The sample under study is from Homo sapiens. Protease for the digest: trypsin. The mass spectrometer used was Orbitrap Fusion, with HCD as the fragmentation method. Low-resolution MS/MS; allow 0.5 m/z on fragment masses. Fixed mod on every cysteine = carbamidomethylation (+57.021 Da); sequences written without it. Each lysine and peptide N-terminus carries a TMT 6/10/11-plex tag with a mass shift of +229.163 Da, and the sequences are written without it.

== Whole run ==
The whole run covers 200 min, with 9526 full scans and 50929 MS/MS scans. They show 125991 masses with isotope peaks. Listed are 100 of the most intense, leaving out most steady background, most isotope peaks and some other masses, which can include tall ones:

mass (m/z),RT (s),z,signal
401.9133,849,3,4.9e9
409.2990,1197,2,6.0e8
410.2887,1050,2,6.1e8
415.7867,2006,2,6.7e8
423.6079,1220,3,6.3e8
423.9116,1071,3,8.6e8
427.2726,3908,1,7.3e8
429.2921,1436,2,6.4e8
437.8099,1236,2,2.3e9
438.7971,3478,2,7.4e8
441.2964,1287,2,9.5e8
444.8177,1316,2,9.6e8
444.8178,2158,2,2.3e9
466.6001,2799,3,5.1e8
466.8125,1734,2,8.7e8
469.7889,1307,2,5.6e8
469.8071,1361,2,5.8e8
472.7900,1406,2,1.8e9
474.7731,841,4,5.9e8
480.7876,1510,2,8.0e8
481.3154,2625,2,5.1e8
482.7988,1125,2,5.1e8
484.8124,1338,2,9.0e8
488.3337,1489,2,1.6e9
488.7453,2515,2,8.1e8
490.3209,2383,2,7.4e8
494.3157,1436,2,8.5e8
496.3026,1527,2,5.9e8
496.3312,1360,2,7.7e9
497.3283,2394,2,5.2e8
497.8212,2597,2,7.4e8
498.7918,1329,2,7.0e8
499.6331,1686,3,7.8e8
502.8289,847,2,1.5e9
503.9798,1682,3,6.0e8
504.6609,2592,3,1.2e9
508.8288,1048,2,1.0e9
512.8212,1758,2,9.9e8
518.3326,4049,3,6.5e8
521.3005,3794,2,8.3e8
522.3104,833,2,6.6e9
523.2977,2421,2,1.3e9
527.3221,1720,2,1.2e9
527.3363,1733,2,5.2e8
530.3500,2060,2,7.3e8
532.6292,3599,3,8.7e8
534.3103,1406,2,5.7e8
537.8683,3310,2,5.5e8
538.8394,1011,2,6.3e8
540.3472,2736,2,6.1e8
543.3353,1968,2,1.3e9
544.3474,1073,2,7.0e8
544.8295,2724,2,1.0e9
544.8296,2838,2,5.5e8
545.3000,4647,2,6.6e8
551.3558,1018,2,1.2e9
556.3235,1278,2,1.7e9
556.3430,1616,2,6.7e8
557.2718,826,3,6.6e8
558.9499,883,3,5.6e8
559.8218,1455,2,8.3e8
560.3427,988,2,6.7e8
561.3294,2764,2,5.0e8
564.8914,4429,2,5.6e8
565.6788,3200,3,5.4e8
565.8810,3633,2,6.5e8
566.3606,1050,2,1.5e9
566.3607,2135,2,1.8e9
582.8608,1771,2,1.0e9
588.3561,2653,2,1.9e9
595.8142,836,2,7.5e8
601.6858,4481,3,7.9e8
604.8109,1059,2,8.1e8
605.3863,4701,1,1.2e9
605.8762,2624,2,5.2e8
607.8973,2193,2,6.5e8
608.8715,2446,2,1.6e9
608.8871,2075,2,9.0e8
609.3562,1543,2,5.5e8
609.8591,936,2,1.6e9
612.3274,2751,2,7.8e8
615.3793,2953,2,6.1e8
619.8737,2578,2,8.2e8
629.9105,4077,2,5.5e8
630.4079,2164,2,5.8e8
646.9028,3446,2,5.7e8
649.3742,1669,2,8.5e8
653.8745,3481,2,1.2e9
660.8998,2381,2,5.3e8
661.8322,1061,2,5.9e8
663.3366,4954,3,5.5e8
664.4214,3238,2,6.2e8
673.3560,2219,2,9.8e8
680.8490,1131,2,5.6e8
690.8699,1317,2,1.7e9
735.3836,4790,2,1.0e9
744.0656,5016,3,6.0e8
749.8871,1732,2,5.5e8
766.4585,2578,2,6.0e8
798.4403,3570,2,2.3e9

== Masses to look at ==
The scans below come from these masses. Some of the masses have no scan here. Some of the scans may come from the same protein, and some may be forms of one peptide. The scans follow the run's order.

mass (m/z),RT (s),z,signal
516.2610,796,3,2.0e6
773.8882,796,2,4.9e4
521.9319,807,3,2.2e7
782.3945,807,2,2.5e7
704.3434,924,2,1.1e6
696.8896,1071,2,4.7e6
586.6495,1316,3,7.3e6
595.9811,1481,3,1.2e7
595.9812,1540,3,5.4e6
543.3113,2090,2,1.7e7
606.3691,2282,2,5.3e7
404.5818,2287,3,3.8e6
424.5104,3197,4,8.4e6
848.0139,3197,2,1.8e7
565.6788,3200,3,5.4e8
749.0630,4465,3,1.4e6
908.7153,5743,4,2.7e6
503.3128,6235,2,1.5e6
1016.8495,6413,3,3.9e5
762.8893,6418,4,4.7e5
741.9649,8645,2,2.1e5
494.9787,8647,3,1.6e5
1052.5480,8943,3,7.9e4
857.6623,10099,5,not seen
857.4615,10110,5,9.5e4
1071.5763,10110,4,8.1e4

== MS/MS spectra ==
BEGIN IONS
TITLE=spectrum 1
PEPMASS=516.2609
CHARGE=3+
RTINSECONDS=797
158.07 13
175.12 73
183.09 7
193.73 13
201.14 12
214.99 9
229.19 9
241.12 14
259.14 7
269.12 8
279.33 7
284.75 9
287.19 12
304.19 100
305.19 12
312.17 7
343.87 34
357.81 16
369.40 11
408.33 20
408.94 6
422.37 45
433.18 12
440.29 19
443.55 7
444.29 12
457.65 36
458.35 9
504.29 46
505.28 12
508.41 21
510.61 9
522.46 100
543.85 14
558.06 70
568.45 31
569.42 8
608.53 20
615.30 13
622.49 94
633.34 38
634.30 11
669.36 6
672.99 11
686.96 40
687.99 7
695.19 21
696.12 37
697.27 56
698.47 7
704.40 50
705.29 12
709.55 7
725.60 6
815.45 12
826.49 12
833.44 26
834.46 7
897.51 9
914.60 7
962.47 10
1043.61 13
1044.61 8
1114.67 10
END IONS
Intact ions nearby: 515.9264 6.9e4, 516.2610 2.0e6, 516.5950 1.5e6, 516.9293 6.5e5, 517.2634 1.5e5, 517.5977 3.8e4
Proposed peptide: RAQEEAEAEER
Match confidence: secure
Peak labels: y1 175.12, y2 304.19, y3 433.18, y4 504.29, y5 633.34, y6 704.40, y7 833.44, y8 962.47, b1 2+ 193.73, b2 2+ 229.19, b4 2+ 357.81, b5 2+ 422.37, b6 914.60, b6 2+ 457.65, b7 1043.61, b7 2+ 522.46, b8 1114.67, b8 2+ 558.06, b9 2+ 622.49, b10 2+ 686.96, y1-NH3 158.07, y2-NH3 287.19, y5-H2O 615.30, y6-H2O 2+ 343.87, y7-H2O 2+ 408.33, b2-NH3 440.29, b5-NH3 826.49, b6-NH3 897.51, precursor-H2O 3+ 510.61, y4 isotope 505.28, y5 isotope 634.30, y6 isotope 705.29, y7 isotope 834.46, b7 isotope 1044.61

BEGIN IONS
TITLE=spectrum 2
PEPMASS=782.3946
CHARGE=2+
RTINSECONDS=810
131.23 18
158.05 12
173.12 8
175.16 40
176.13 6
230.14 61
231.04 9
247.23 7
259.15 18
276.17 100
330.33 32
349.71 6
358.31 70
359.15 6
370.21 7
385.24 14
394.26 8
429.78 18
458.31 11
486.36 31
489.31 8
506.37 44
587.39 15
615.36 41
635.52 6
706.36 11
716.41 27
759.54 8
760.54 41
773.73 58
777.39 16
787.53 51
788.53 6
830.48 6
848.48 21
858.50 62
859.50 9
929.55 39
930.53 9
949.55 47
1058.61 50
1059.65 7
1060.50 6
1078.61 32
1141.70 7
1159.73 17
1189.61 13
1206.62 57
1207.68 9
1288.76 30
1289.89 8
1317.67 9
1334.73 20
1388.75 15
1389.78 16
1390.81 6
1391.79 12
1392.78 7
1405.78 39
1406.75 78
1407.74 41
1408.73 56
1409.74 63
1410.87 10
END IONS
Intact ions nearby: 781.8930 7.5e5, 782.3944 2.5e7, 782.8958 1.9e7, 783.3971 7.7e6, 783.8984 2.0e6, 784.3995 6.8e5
Proposed peptide: QQETAAAETETR
Match confidence: secure
Peak labels: y1 175.16, y2 276.17, y4 506.37, y5 635.52, y6 706.36, y7 777.39, y8 848.48, y9 949.55, y10 1078.61, y11 1206.62, b1 358.31, b2 486.36, b3 615.36, b4 716.41, b5 787.53, b6 858.50, b7 929.55, b8 1058.61, b9 1159.73, b10 1288.76, b11 1389.78, y2-NH3 259.15, y4-NH3 489.31, y11-NH3 1189.61, b9-H2O 1141.70, a1 330.33, a2 458.31, a3 587.39, precursor-H2O 2+ 773.73, b1 isotope 359.15, b5 isotope 788.53, b6 isotope 859.50, b7 isotope 930.53, b8 isotope 1059.65, y11 isotope 1207.68, b10 isotope 1289.89, b11 isotope 1390.81

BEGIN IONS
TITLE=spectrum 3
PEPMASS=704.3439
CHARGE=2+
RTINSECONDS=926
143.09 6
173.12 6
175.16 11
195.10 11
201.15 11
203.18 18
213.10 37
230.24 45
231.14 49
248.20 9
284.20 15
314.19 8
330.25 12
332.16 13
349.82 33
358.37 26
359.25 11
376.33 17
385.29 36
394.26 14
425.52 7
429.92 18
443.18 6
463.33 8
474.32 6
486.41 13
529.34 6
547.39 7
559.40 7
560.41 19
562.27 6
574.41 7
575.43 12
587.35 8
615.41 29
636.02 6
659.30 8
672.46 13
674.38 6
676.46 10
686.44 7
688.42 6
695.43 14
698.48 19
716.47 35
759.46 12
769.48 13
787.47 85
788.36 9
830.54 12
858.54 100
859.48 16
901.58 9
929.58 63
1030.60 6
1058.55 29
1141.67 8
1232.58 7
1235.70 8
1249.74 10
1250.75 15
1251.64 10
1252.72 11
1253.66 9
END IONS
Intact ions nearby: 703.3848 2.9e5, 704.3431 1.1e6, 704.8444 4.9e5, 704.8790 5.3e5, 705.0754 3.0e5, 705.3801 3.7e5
Compared with scan 2, the neutral mass is about 156.10 Da lighter. Shared peaks include scan 2's b1, b2, b3, b4, b5, b6, b7 and b8.
Proposed peptide: QQETAAAETET
Match confidence: secure
Peak labels: b1 358.37, b2 486.41, b3 615.41, b4 716.47, b5 787.47, b6 858.54, b7 929.58, b8 1058.55, y3-H2O 332.16, y7-H2O 674.38, b4-H2O 698.48, b5-H2O 769.48, b9-H2O 1141.67, a1 330.25, a3 587.35, a4 688.42, a5 759.46, a6 830.54, a7 901.58, a8 1030.60, precursor-H2O 2+ 695.43, b5 isotope 788.36, b6 isotope 859.48

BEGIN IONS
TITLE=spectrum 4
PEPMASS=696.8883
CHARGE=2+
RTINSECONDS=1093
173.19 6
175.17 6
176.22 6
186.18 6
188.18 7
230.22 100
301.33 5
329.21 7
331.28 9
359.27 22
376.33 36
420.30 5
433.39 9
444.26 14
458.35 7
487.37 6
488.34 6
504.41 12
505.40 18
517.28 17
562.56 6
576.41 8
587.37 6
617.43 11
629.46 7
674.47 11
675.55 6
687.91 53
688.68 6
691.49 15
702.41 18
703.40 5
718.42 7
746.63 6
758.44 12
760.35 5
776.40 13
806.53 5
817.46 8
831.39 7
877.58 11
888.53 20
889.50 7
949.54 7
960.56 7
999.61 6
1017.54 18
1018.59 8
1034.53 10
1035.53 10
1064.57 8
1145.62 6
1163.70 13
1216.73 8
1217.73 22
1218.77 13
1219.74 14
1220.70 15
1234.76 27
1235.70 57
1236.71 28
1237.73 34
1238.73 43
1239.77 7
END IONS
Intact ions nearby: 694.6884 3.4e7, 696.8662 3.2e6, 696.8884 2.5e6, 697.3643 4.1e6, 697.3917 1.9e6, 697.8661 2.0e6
Proposed peptide: EEETVAEK
Match confidence: secure
Peak labels: y1 376.33, y2 505.40, y3 576.41, y5 776.40, y7 1034.53, b1 359.27, b3 617.43, b4 718.42, b5 817.46, b6 888.53, b7 1017.54, y2-H2O 487.37, y4-H2O 2+ 329.21, y5-H2O 758.44, y6-H2O 2+ 444.26, b7-H2O 999.61, a1 331.28, precursor-H2O 2+ 687.91, b6 isotope 889.50, b7 isotope 1018.59

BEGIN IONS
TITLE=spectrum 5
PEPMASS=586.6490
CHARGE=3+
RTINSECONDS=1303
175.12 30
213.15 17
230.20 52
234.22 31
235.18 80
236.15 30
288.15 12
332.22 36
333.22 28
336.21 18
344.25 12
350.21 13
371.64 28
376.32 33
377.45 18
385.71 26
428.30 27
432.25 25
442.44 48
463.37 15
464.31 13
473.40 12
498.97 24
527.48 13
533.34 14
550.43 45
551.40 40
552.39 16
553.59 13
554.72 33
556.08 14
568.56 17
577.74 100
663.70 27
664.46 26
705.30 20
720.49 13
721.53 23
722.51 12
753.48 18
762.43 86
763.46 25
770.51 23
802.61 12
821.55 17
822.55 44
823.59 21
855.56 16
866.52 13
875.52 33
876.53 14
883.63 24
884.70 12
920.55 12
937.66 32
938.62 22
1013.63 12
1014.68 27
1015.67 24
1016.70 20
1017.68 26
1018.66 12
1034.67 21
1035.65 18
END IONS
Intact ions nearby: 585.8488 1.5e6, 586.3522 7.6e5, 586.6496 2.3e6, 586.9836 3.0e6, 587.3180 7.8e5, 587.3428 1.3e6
Proposed peptide: RPESALLGGSEAGER
Match confidence: secure
Peak labels: y1 175.12, y4 432.25, y7 705.30, y8 762.43, y9 875.52, b4 2+ 350.21, b5 770.51, b6 883.63, b6 2+ 442.44, b7 2+ 498.97, b8 2+ 527.48, b9 2+ 556.08, b5-NH3 753.48, b6-NH3 866.52, y3-NH3 or y7-H2O 2+ 344.25, y8 isotope 763.46, y9 isotope 876.53, b6 isotope 884.70

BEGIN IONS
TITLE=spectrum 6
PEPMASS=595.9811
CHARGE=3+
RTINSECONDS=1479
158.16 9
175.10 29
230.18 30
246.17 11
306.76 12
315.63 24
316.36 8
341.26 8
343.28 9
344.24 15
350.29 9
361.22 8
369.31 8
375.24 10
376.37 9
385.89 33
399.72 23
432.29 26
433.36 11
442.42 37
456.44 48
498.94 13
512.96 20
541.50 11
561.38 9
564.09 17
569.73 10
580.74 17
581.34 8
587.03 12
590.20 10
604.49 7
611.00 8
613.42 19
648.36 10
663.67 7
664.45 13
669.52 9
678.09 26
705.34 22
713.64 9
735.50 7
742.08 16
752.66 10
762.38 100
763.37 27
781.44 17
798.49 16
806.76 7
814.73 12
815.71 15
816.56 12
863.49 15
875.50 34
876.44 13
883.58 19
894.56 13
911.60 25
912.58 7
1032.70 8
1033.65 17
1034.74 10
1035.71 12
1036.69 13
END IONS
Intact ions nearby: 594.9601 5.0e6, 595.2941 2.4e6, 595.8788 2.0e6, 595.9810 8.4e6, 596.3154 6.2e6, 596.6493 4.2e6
Relative to scan 5, this peptide measures about 28.00 Da heavier. Recurring here: that scan's y1, y4, y7, y8 and y9. Moved by the same mass, divided by the ion's charge: scan 5's b5 to 798.49, b6 to 911.60, b6 2+ to 456.44, b7 2+ to 512.96, b8 2+ to 541.50.
Proposed peptide: RPES(fo)ALLGGSEAGER
Match confidence: favoured
Peak labels: y1 175.10, y3 361.22, y4 432.29, y5 561.38, y6 648.36, y7 705.34, y8 762.38, y9 875.50, b3 2+ 306.76, b5 798.49, b5 2+ 399.72, b6 911.60, b6 2+ 456.44, b7 2+ 512.96, b8 2+ 541.50, b10 2+ 613.42, b11 2+ 678.09, b12 2+ 713.64, b13 2+ 742.08, b14 2+ 806.76, y1-NH3 158.16, b5-NH3 781.44, b6-NH3 894.56, b10-H2O 2+ 604.49, a6 883.58, y3-NH3 or y7-H2O 2+ 344.24, precursor-H2O 3+ 590.20, y8 isotope 763.37, y9 isotope 876.44, b6 isotope 912.58

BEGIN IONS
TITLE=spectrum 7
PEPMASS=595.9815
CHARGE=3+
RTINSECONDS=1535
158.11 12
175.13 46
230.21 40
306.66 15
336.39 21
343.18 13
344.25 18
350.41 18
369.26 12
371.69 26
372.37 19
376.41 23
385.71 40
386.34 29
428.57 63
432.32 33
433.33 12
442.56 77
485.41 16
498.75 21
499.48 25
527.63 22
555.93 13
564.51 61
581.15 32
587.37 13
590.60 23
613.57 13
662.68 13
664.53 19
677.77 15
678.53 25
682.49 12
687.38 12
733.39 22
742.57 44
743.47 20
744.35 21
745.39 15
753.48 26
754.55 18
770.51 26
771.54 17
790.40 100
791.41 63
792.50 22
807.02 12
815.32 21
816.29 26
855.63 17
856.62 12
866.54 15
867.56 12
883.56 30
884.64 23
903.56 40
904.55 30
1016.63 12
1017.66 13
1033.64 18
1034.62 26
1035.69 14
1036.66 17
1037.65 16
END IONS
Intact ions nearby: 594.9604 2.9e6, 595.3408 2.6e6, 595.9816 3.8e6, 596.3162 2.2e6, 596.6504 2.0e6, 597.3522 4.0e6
Against scan 5, the neutral mass is about 28.00 Da heavier. Shared peaks include that scan's b4 2+, b5, b6, b6 2+, b8 2+, b9 2+, y1 and y4. Moved by the same mass: scan 5's y7 to 733.39, y8 to 790.40, y9 to 903.56.
Proposed peptide: RPESALLGGS(fo)EAGER
Match confidence: probable
Peak labels: y1 175.13, y4 432.32, y7 733.39, y8 790.40, y9 903.56, y10 1016.63, b1 386.34, b4 2+ 350.41, b5 770.51, b5 2+ 385.71, b6 883.56, b6 2+ 442.56, b8 2+ 527.63, b9 2+ 555.93, b10 2+ 613.57, y1-NH3 158.11, y3-NH3 344.25, b5-NH3 753.48, b6-NH3 866.54, a6 855.63, y4 isotope 433.33, b5 isotope 771.54, y8 isotope 791.41, y9 isotope 904.55

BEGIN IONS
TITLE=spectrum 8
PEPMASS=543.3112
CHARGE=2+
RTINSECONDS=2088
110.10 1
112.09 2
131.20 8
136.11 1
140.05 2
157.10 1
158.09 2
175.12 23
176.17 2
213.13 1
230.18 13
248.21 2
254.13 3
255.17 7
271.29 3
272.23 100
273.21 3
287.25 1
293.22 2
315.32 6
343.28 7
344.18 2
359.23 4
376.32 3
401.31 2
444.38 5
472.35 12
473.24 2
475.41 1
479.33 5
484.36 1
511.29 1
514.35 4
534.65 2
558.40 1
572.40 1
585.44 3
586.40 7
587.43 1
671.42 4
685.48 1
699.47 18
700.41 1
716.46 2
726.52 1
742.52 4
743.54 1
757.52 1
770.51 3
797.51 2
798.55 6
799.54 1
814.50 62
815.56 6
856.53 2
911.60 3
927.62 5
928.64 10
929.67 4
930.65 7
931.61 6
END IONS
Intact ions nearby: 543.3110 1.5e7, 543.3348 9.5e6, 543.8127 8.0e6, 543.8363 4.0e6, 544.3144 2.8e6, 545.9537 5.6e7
Proposed peptide: IENLDPR
Match confidence: favoured
Peak labels: y1 175.12, y2 272.23, b1 343.28, b2 472.35, b3 586.40, b4 699.47, b5 814.50, b6 911.60, y1-NH3 158.09, y2-H2O 254.13, y2-NH3 255.17, b5-NH3 797.51, a1 315.32, a2 444.38, b2 isotope 473.24, b3 isotope 587.43, b4 isotope 700.41, b5 isotope 815.56

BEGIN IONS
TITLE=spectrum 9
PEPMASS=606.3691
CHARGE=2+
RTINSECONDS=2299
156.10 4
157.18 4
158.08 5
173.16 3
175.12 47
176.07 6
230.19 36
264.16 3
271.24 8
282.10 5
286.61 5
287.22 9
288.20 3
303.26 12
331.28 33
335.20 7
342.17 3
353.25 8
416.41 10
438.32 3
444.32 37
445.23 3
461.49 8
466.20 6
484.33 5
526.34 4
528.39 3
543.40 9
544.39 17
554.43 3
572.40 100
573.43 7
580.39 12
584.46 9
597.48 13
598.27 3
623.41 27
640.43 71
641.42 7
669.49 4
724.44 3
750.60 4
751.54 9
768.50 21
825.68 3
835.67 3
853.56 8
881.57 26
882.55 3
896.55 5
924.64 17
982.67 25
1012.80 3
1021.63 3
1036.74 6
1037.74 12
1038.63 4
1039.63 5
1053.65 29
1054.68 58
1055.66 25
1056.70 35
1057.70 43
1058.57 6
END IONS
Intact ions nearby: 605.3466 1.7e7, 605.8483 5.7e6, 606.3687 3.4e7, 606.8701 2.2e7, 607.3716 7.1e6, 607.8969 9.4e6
Proposed peptide: TLQPPSALR
Match confidence: secure
Peak labels: y1 175.12, y5 543.40, y6 640.43, y7 768.50, y8 881.57, b1 331.28, b2 444.32, b3 572.40, b4 669.49, b6 853.56, b7 924.64, b8 1037.74, y1-H2O 157.18, y1-NH3 158.08, y2-NH3 271.24, y3-NH3 342.17, y5-NH3 526.34, y6-NH3 623.41, y7-NH3 751.54, b3-H2O 554.43, b6-H2O 835.67, a1 303.26, a2 416.41, a3 544.39, a7 896.55, precursor-H2O 2+ 597.48, b2 isotope 445.23, b3 isotope 573.43, y6 isotope 641.42, y8 isotope 882.55, b8 isotope 1038.63

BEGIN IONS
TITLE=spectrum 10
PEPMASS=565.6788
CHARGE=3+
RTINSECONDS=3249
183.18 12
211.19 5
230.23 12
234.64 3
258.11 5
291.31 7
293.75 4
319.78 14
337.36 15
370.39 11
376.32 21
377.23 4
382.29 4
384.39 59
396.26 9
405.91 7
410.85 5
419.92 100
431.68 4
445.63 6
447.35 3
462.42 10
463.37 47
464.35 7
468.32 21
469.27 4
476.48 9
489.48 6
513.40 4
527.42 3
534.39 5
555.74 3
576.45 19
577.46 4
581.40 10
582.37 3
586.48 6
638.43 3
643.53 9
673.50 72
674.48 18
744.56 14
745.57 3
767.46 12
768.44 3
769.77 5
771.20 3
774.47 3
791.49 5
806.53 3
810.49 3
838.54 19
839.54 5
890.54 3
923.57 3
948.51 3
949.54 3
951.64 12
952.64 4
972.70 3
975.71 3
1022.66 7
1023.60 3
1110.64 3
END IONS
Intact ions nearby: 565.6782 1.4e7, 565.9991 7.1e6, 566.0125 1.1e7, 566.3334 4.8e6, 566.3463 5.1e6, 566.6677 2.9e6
Proposed peptide: THLGEALAPLSK
Match confidence: secure
Peak labels: y1 376.32, y2 463.37, y3 576.45, y4 673.50, y4 2+ 337.36, y5 744.56, b2 468.32, b3 581.40, b3 2+ 291.31, b4 638.43, b4 2+ 319.78, b5 767.46, b5 2+ 384.39, b6 838.54, b6 2+ 419.92, b7 951.64, b7 2+ 476.48, b8 1022.66, y1 isotope 377.23, y2 isotope 464.35, b2 isotope 469.27, y3 isotope 577.46, b3 isotope 582.37, y4 isotope 674.48, y5 isotope 745.57, b5 isotope 768.44, b6 isotope 839.54, b7 isotope 952.64, b8 isotope 1023.60

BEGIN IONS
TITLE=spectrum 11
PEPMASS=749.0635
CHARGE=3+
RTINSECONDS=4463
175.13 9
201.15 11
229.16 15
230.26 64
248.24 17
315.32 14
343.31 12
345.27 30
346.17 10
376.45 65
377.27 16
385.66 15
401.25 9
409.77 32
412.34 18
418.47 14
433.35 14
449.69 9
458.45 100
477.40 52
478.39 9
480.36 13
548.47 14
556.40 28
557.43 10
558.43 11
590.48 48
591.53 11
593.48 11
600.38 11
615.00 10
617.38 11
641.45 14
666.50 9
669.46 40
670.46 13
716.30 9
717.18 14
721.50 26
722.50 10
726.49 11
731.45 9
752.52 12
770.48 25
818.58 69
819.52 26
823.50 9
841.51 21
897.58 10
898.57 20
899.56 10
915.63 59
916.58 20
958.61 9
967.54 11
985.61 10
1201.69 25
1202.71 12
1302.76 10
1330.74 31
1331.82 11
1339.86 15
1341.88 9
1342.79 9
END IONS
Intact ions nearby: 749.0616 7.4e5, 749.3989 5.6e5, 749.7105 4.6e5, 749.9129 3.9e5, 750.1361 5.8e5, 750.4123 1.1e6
Proposed peptide: DPGGITAGSTDEPPMLTK
Match confidence: secure
Peak labels: y1 376.45, y2 477.40, y3 590.48, y4 721.50, y5 818.58, y5 2+ 409.77, y6 915.63, y6 2+ 458.45, b1 345.27, b4 556.40, b5 669.46, b6 770.48, b7 841.51, b8 898.57, b9 985.61, b11 1201.69, b12 1330.74, y6-H2O 897.58, b6-H2O 752.52, b7-H2O 823.50, b9-H2O 967.54, a5 641.45, y1 isotope 377.27, y2 isotope 478.39, b4 isotope 557.43, y3 isotope 591.53, b5 isotope 670.46, y4 isotope 722.50, y5 isotope 819.52, b8 isotope 899.56, y6 isotope 916.58, b11 isotope 1202.71, b12 isotope 1331.82

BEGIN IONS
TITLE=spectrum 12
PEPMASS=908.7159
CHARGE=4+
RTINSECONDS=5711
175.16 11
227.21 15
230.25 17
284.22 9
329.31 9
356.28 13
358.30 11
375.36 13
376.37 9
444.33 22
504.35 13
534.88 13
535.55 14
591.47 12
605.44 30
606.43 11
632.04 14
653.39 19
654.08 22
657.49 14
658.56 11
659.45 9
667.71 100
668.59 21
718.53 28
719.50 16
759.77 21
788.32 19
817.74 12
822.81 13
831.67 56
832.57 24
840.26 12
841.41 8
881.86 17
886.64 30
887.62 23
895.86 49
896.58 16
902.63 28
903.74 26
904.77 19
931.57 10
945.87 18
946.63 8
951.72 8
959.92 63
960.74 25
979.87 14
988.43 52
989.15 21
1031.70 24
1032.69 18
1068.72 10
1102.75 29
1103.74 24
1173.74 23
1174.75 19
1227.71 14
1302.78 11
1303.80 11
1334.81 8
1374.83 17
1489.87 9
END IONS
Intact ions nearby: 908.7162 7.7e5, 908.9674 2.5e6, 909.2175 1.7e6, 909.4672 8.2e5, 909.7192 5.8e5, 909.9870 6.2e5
Proposed peptide: QALDRPASPPAPSGSQQGPEEEAAEALLTETVR
Match confidence: secure
Peak labels: y1 175.16, y3 375.36, y4 504.35, y5 605.44, y6 718.53, y7 831.67, y8 902.63, y9 1031.70, y10 1102.75, y11 1173.74, y12 1302.78, b1 358.30, b4 657.49, b8 1068.72, b8 2+ 534.88, b10 2+ 632.04, b11 2+ 667.71, b13 2+ 759.77, b14 2+ 788.32, b16 2+ 895.86, b17 2+ 959.92, b18 2+ 988.43, b16-H2O 2+ 886.64, y5 isotope 606.43, y6 isotope 719.50, y7 isotope 832.57, y9 isotope 1032.69, y10 isotope 1103.74, y11 isotope 1174.75, y12 isotope 1303.80

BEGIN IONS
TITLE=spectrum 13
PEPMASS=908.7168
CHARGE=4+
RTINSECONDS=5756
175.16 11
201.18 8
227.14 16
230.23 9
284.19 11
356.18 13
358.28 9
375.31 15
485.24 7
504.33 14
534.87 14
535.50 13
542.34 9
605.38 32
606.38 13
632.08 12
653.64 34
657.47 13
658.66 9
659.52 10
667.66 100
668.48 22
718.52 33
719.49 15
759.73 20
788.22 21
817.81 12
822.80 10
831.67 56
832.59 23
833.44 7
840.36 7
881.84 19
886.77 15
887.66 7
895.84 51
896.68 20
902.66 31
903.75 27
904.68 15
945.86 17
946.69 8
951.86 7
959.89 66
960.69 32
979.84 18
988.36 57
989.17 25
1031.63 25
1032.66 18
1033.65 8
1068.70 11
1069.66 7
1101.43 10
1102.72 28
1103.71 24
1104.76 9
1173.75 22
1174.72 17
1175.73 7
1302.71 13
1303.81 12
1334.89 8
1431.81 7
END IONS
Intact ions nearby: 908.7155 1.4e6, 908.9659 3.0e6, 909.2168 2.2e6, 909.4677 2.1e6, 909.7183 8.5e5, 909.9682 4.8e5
Same precursor as scan 12. Recurring here: scan 12's y5, y6, y7, y8, y9, y10, y11 and y12.
Proposed peptide: QALDRPASPPAPSGSQQGPEEEAAEALLTETVR
Match confidence: secure
Peak labels: y1 175.16, y3 375.31, y4 504.33, y5 605.38, y6 718.52, y7 831.67, y8 902.66, y9 1031.63, y10 1102.72, y11 1173.75, y12 1302.71, y13 1431.81, b1 358.28, b3 542.34, b4 657.47, b8 1068.70, b8 2+ 534.87, b10 2+ 632.08, b11 2+ 667.66, b13 2+ 759.73, b14 2+ 788.22, b16 2+ 895.84, b17 2+ 959.89, b18 2+ 988.36, b16-H2O 2+ 886.77, b20 2+ or y21 2+ 1101.43, y5 isotope 606.38, y6 isotope 719.49, y7 isotope 832.59, y9 isotope 1032.66, b8 isotope 1069.66, y10 isotope 1103.71, y11 isotope 1174.72, y12 isotope 1303.81

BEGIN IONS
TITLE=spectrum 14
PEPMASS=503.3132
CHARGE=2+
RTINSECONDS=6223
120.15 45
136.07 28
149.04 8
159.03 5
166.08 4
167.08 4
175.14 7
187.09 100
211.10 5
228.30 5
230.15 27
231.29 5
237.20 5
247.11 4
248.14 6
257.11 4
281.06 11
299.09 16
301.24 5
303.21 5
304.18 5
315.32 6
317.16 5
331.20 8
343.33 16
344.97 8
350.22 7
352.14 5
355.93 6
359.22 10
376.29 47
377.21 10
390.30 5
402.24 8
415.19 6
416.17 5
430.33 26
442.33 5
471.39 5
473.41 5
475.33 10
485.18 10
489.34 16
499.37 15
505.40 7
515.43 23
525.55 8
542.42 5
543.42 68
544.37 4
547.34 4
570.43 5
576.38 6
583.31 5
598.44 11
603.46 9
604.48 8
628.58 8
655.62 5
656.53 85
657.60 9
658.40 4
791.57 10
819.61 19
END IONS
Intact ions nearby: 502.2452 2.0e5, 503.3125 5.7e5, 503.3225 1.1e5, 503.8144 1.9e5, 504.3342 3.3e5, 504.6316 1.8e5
Proposed peptide: LSILYPA
Match confidence: uncertain
Runners-up: LSLLYPA [uncertain]
Peak labels under the best match: y2 187.09, y3 350.22, y5 576.38, b1 343.33, b2 430.33, b3 543.42, b4 656.53, b5 819.61, a1 315.32, a3 515.43, a5 791.57, immonium Y 136.07, b3 isotope 544.37, b4 isotope 657.60

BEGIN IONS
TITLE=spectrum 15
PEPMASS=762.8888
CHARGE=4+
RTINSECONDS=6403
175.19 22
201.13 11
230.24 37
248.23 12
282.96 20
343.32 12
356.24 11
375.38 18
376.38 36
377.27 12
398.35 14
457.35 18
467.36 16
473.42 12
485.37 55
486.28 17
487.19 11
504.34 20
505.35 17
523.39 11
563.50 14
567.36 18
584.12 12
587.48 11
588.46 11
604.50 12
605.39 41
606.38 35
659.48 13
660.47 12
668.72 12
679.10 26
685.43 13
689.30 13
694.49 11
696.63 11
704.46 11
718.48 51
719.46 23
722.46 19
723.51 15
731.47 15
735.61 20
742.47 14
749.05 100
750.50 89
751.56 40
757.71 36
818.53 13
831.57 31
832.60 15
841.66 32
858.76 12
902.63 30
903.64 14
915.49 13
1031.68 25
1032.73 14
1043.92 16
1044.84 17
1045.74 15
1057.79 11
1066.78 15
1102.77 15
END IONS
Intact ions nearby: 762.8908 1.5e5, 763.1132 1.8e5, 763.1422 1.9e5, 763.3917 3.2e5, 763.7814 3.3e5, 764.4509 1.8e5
Relative to scan 12, this peptide measures about 583.31 Da lighter. Shared peaks include that scan's y3, y4, y5, y6, y7, y8, y9 and y10. Moved by the same mass: that scan's b8 to 485.37 (b3 here).
Proposed peptide: PASPPAPSGSQQGPEEEAAEALLTETVR
Match confidence: secure
Peak labels: y1 175.19, y3 375.38, y4 504.34, y5 605.39, y6 718.48, y7 831.57, y8 902.63, y9 1031.68, y10 1102.77, b2 398.35, b3 485.37, b6 750.50, b3-H2O 467.36, a3 457.35, a6 722.46, b3 isotope 486.28, y6 isotope 719.46, b6 isotope 751.56, y7 isotope 832.60, y8 isotope 903.64, y9 isotope 1032.73

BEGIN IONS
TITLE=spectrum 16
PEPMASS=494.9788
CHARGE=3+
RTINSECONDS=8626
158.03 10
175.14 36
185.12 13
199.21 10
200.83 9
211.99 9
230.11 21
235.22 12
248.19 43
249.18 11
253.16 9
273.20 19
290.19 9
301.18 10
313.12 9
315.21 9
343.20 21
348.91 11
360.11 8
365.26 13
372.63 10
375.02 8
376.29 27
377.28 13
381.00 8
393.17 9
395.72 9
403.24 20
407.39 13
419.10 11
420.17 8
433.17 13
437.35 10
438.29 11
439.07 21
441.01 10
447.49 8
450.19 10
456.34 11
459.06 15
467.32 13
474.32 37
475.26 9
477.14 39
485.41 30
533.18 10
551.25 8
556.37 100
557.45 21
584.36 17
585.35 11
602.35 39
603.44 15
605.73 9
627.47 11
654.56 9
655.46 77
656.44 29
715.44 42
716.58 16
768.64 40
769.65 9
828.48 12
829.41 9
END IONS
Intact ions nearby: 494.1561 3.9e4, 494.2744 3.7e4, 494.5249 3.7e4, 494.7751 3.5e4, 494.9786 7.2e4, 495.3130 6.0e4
Proposed peptide: ALAAVLLQALDR
Match confidence: secure
Peak labels: y1 175.14, y2 290.19, y3 403.24, y4 474.32, y5 602.35, y6 715.44, y7 828.48, b1 301.18, b3 485.41, b4 556.37, b5 655.46, b6 768.64, y5-H2O 584.36, b3-H2O 467.32, a5 627.47, y4 isotope 475.26, b4 isotope 557.45, y5 isotope 603.44, b5 isotope 656.44, y6 isotope 716.58, b6 isotope 769.65

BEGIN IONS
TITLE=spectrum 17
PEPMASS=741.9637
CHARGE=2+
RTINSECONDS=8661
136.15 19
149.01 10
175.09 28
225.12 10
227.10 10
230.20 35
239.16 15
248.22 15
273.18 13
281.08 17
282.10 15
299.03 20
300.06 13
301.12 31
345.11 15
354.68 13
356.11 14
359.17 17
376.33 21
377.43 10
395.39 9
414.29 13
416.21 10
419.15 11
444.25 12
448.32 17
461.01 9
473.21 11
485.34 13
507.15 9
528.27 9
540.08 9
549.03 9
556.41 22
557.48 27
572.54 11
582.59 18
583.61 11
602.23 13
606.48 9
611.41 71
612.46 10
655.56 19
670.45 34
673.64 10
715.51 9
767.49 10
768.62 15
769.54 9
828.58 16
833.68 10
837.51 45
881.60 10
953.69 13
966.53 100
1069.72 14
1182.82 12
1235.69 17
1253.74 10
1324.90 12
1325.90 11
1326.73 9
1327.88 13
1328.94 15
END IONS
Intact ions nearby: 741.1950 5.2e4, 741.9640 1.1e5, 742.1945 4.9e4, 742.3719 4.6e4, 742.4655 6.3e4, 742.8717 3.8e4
The same neutral mass as scan 16, at another charge. Recurring here: scan 16's b3, b4, b5, b6, y1, y5, y6 and y7.
Proposed peptide: ALAAVLLQALDR
Match confidence: secure
Peak labels: y1 175.09, y5 602.23, y6 715.51, y7 828.58, y10 1069.72, y11 1182.82, b1 301.12, b2 414.29, b3 485.34, b4 556.41, b5 655.56, b6 768.62, b7 881.60, a1 or y2-NH3 273.18, b6 isotope 769.54

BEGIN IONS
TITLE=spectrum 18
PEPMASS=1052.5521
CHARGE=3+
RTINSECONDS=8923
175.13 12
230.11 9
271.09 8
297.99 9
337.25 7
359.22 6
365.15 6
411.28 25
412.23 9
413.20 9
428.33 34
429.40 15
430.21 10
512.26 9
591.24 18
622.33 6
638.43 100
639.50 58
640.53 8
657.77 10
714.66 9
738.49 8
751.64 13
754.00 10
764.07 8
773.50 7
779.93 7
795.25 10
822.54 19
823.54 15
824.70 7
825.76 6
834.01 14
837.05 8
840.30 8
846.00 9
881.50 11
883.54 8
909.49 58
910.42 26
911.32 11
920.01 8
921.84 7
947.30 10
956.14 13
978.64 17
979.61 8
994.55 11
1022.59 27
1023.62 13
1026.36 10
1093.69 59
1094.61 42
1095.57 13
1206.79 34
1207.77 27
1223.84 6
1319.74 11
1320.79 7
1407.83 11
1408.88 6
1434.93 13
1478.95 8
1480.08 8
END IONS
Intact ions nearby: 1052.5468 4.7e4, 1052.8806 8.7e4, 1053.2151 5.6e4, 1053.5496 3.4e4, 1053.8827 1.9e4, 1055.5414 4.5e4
Proposed peptide: MTEFGNLALIDQDAGQEDGVAIPLPGVR
Match confidence: probable
Peak labels: y1 175.13, y4 428.33, y5 2+ 271.09, y6 638.43, y7 751.64, y8 822.54, y10 978.64, y11 1093.69, y14 1407.83, y15 1478.95, b3 591.24, b4 738.49, b6 909.49, b7 1022.59, b9 1206.79, b10 1319.74, b11 1434.93, y4-NH3 411.28, a6 881.50, a7 994.55, y4-NH3 isotope 412.23, b6 isotope 910.42, y10 isotope 979.61, b7 isotope 1023.62, y11 isotope 1094.61, b9 isotope 1207.77, b10 isotope 1320.79, y14 isotope 1408.88, y15 isotope 1480.08

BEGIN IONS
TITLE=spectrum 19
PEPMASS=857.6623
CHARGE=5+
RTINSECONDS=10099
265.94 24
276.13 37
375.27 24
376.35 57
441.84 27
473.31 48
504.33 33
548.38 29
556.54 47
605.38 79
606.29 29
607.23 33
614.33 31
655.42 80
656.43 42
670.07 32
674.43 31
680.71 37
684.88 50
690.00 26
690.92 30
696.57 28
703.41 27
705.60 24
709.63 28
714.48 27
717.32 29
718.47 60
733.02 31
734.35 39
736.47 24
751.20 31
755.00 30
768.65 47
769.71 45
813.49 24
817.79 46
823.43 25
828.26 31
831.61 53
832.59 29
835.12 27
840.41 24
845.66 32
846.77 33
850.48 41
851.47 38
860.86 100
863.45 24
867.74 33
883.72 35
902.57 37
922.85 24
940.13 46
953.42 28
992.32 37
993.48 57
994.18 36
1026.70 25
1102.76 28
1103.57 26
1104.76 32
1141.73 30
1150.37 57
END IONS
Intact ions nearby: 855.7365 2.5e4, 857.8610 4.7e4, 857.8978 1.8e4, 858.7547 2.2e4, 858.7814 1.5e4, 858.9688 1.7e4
Proposed peptide: ALAAVLLQALDRPASPPAPSGSQQGPEEEAAEALLTETVR isolated at M+1
Match confidence: probable
Peak labels: y3 375.27, y4 504.33, y5 605.38, y6 718.47, y7 831.61, y8 902.57, y10 1102.76, y22 2+ 1150.37, b4 556.54, b5 655.42, b6 768.65, b12 2+ 733.02, b15 2+ 860.86, y7-H2O 813.49, y5 isotope 606.29, b5 isotope 656.43, y7 isotope 832.59

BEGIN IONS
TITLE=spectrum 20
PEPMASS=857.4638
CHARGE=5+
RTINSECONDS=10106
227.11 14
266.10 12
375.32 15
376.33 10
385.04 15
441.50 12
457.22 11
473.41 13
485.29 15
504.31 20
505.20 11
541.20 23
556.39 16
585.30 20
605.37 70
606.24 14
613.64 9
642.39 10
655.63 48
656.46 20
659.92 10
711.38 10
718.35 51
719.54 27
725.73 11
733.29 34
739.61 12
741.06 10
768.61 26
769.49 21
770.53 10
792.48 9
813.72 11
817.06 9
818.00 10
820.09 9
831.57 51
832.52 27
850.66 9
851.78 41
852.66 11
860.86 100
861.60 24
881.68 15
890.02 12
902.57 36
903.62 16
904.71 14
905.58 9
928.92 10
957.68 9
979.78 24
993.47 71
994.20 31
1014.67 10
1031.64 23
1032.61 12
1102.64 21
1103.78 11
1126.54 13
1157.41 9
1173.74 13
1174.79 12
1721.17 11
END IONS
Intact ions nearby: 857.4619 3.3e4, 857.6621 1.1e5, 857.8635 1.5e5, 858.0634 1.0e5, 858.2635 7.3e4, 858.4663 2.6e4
Compared with scan 13, the neutral mass is about 651.44 Da heavier. Recurring here: that scan's y4, y5, y6, y7, y8, y9, y10 and y11. Shifted by that mass, divided by the ion's charge: that scan's b8 2+ to 860.86 (b15 2+ here), b10 2+ to 957.68 (b17 2+ here), b11 2+ to 993.47 (b18 2+ here).
Proposed peptide: ALAAVLLQALDRPASPPAPSGSQQGPEEEAAEALLTETVR
Match confidence: secure
Peak labels: y3 375.32, y4 504.31, y5 605.37, y6 718.35, y7 831.57, y8 902.57, y9 1031.64, y10 1102.64, y11 1173.74, b3 485.29, b4 556.39, b6 768.61, b7 881.68, b7 2+ 441.50, b12 2+ 733.29, b14 2+ 817.06, b15 2+ 860.86, b17 2+ 957.68, b18 2+ 993.47, b22 2+ 1157.41, y9-NH3 1014.67, y5 isotope 606.24, y6 isotope 719.54, y7 isotope 832.52, y8 isotope 903.62, y9 isotope 1032.61, y10 isotope 1103.78, y11 isotope 1174.79

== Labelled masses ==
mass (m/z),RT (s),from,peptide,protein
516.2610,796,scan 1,RAQEEAEAEER,VGF
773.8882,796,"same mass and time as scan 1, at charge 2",RAQEEAEAEER,VGF
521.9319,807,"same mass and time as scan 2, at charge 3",QQETAAAETETR,VGF
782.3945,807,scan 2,QQETAAAETETR,VGF
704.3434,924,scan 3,QQETAAAETET,VGF
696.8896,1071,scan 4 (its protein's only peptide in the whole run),EEETVAEK,MAP9 (rests on one peptide)
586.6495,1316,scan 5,RPESALLGGSEAGER,VGF
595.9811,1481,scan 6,RPES(fo)ALLGGSEAGER (uncertain),"VGF, if the peptide is right"
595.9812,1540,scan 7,RPESALLGGS(fo)EAGER,VGF
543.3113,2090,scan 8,IENLDPR (uncertain),-
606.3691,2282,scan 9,TLQPPSALR,VGF
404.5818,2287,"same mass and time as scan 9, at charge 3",TLQPPSALR,VGF
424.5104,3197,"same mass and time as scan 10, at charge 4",THLGEALAPLSK,VGF
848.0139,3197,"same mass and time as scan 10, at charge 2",THLGEALAPLSK,VGF
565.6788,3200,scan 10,THLGEALAPLSK,VGF
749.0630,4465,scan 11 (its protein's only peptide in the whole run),DPGGITAGSTDEPPMLTK,BCL7C (rests on one peptide)
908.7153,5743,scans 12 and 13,QALDRPASPPAPSGSQQGPEEEAAEALLTETVR,VGF
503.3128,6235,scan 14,LSILYPA (I or L uncertain),PRDX6 (or a close relative)
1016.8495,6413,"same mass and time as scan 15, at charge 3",PASPPAPSGSQQGPEEEAAEALLTETVR,VGF
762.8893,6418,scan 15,PASPPAPSGSQQGPEEEAAEALLTETVR,VGF
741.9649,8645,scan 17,ALAAVLLQALDR,VGF
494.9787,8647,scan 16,ALAAVLLQALDR,VGF
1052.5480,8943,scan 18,MTEFGNLALIDQDAGQEDGVAIPLPGVR,PWP2
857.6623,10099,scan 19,ALAAVLLQALDRPASPPAPSGSQQGPEEEAAEALLTETVR isolated at M+1,VGF
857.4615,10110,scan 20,ALAAVLLQALDRPASPPAPSGSQQGPEEEAAEALLTETVR,VGF
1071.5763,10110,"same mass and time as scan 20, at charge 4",ALAAVLLQALDRPASPPAPSGSQQGPEEEAAEALLTETVR,VGF

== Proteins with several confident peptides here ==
- Scans 1, 2, 3, 5, 7, 9, 10, 12, 13, 15, 16, 17, 19 and 20: 10 peptides of Neurosecretory protein VGF (VGF, O15240). These scans cover residues 81-120, 177-188, 256-267, 281-295, 554-562 and 585-595 of its 615 residues. Scan 6 may belong here too.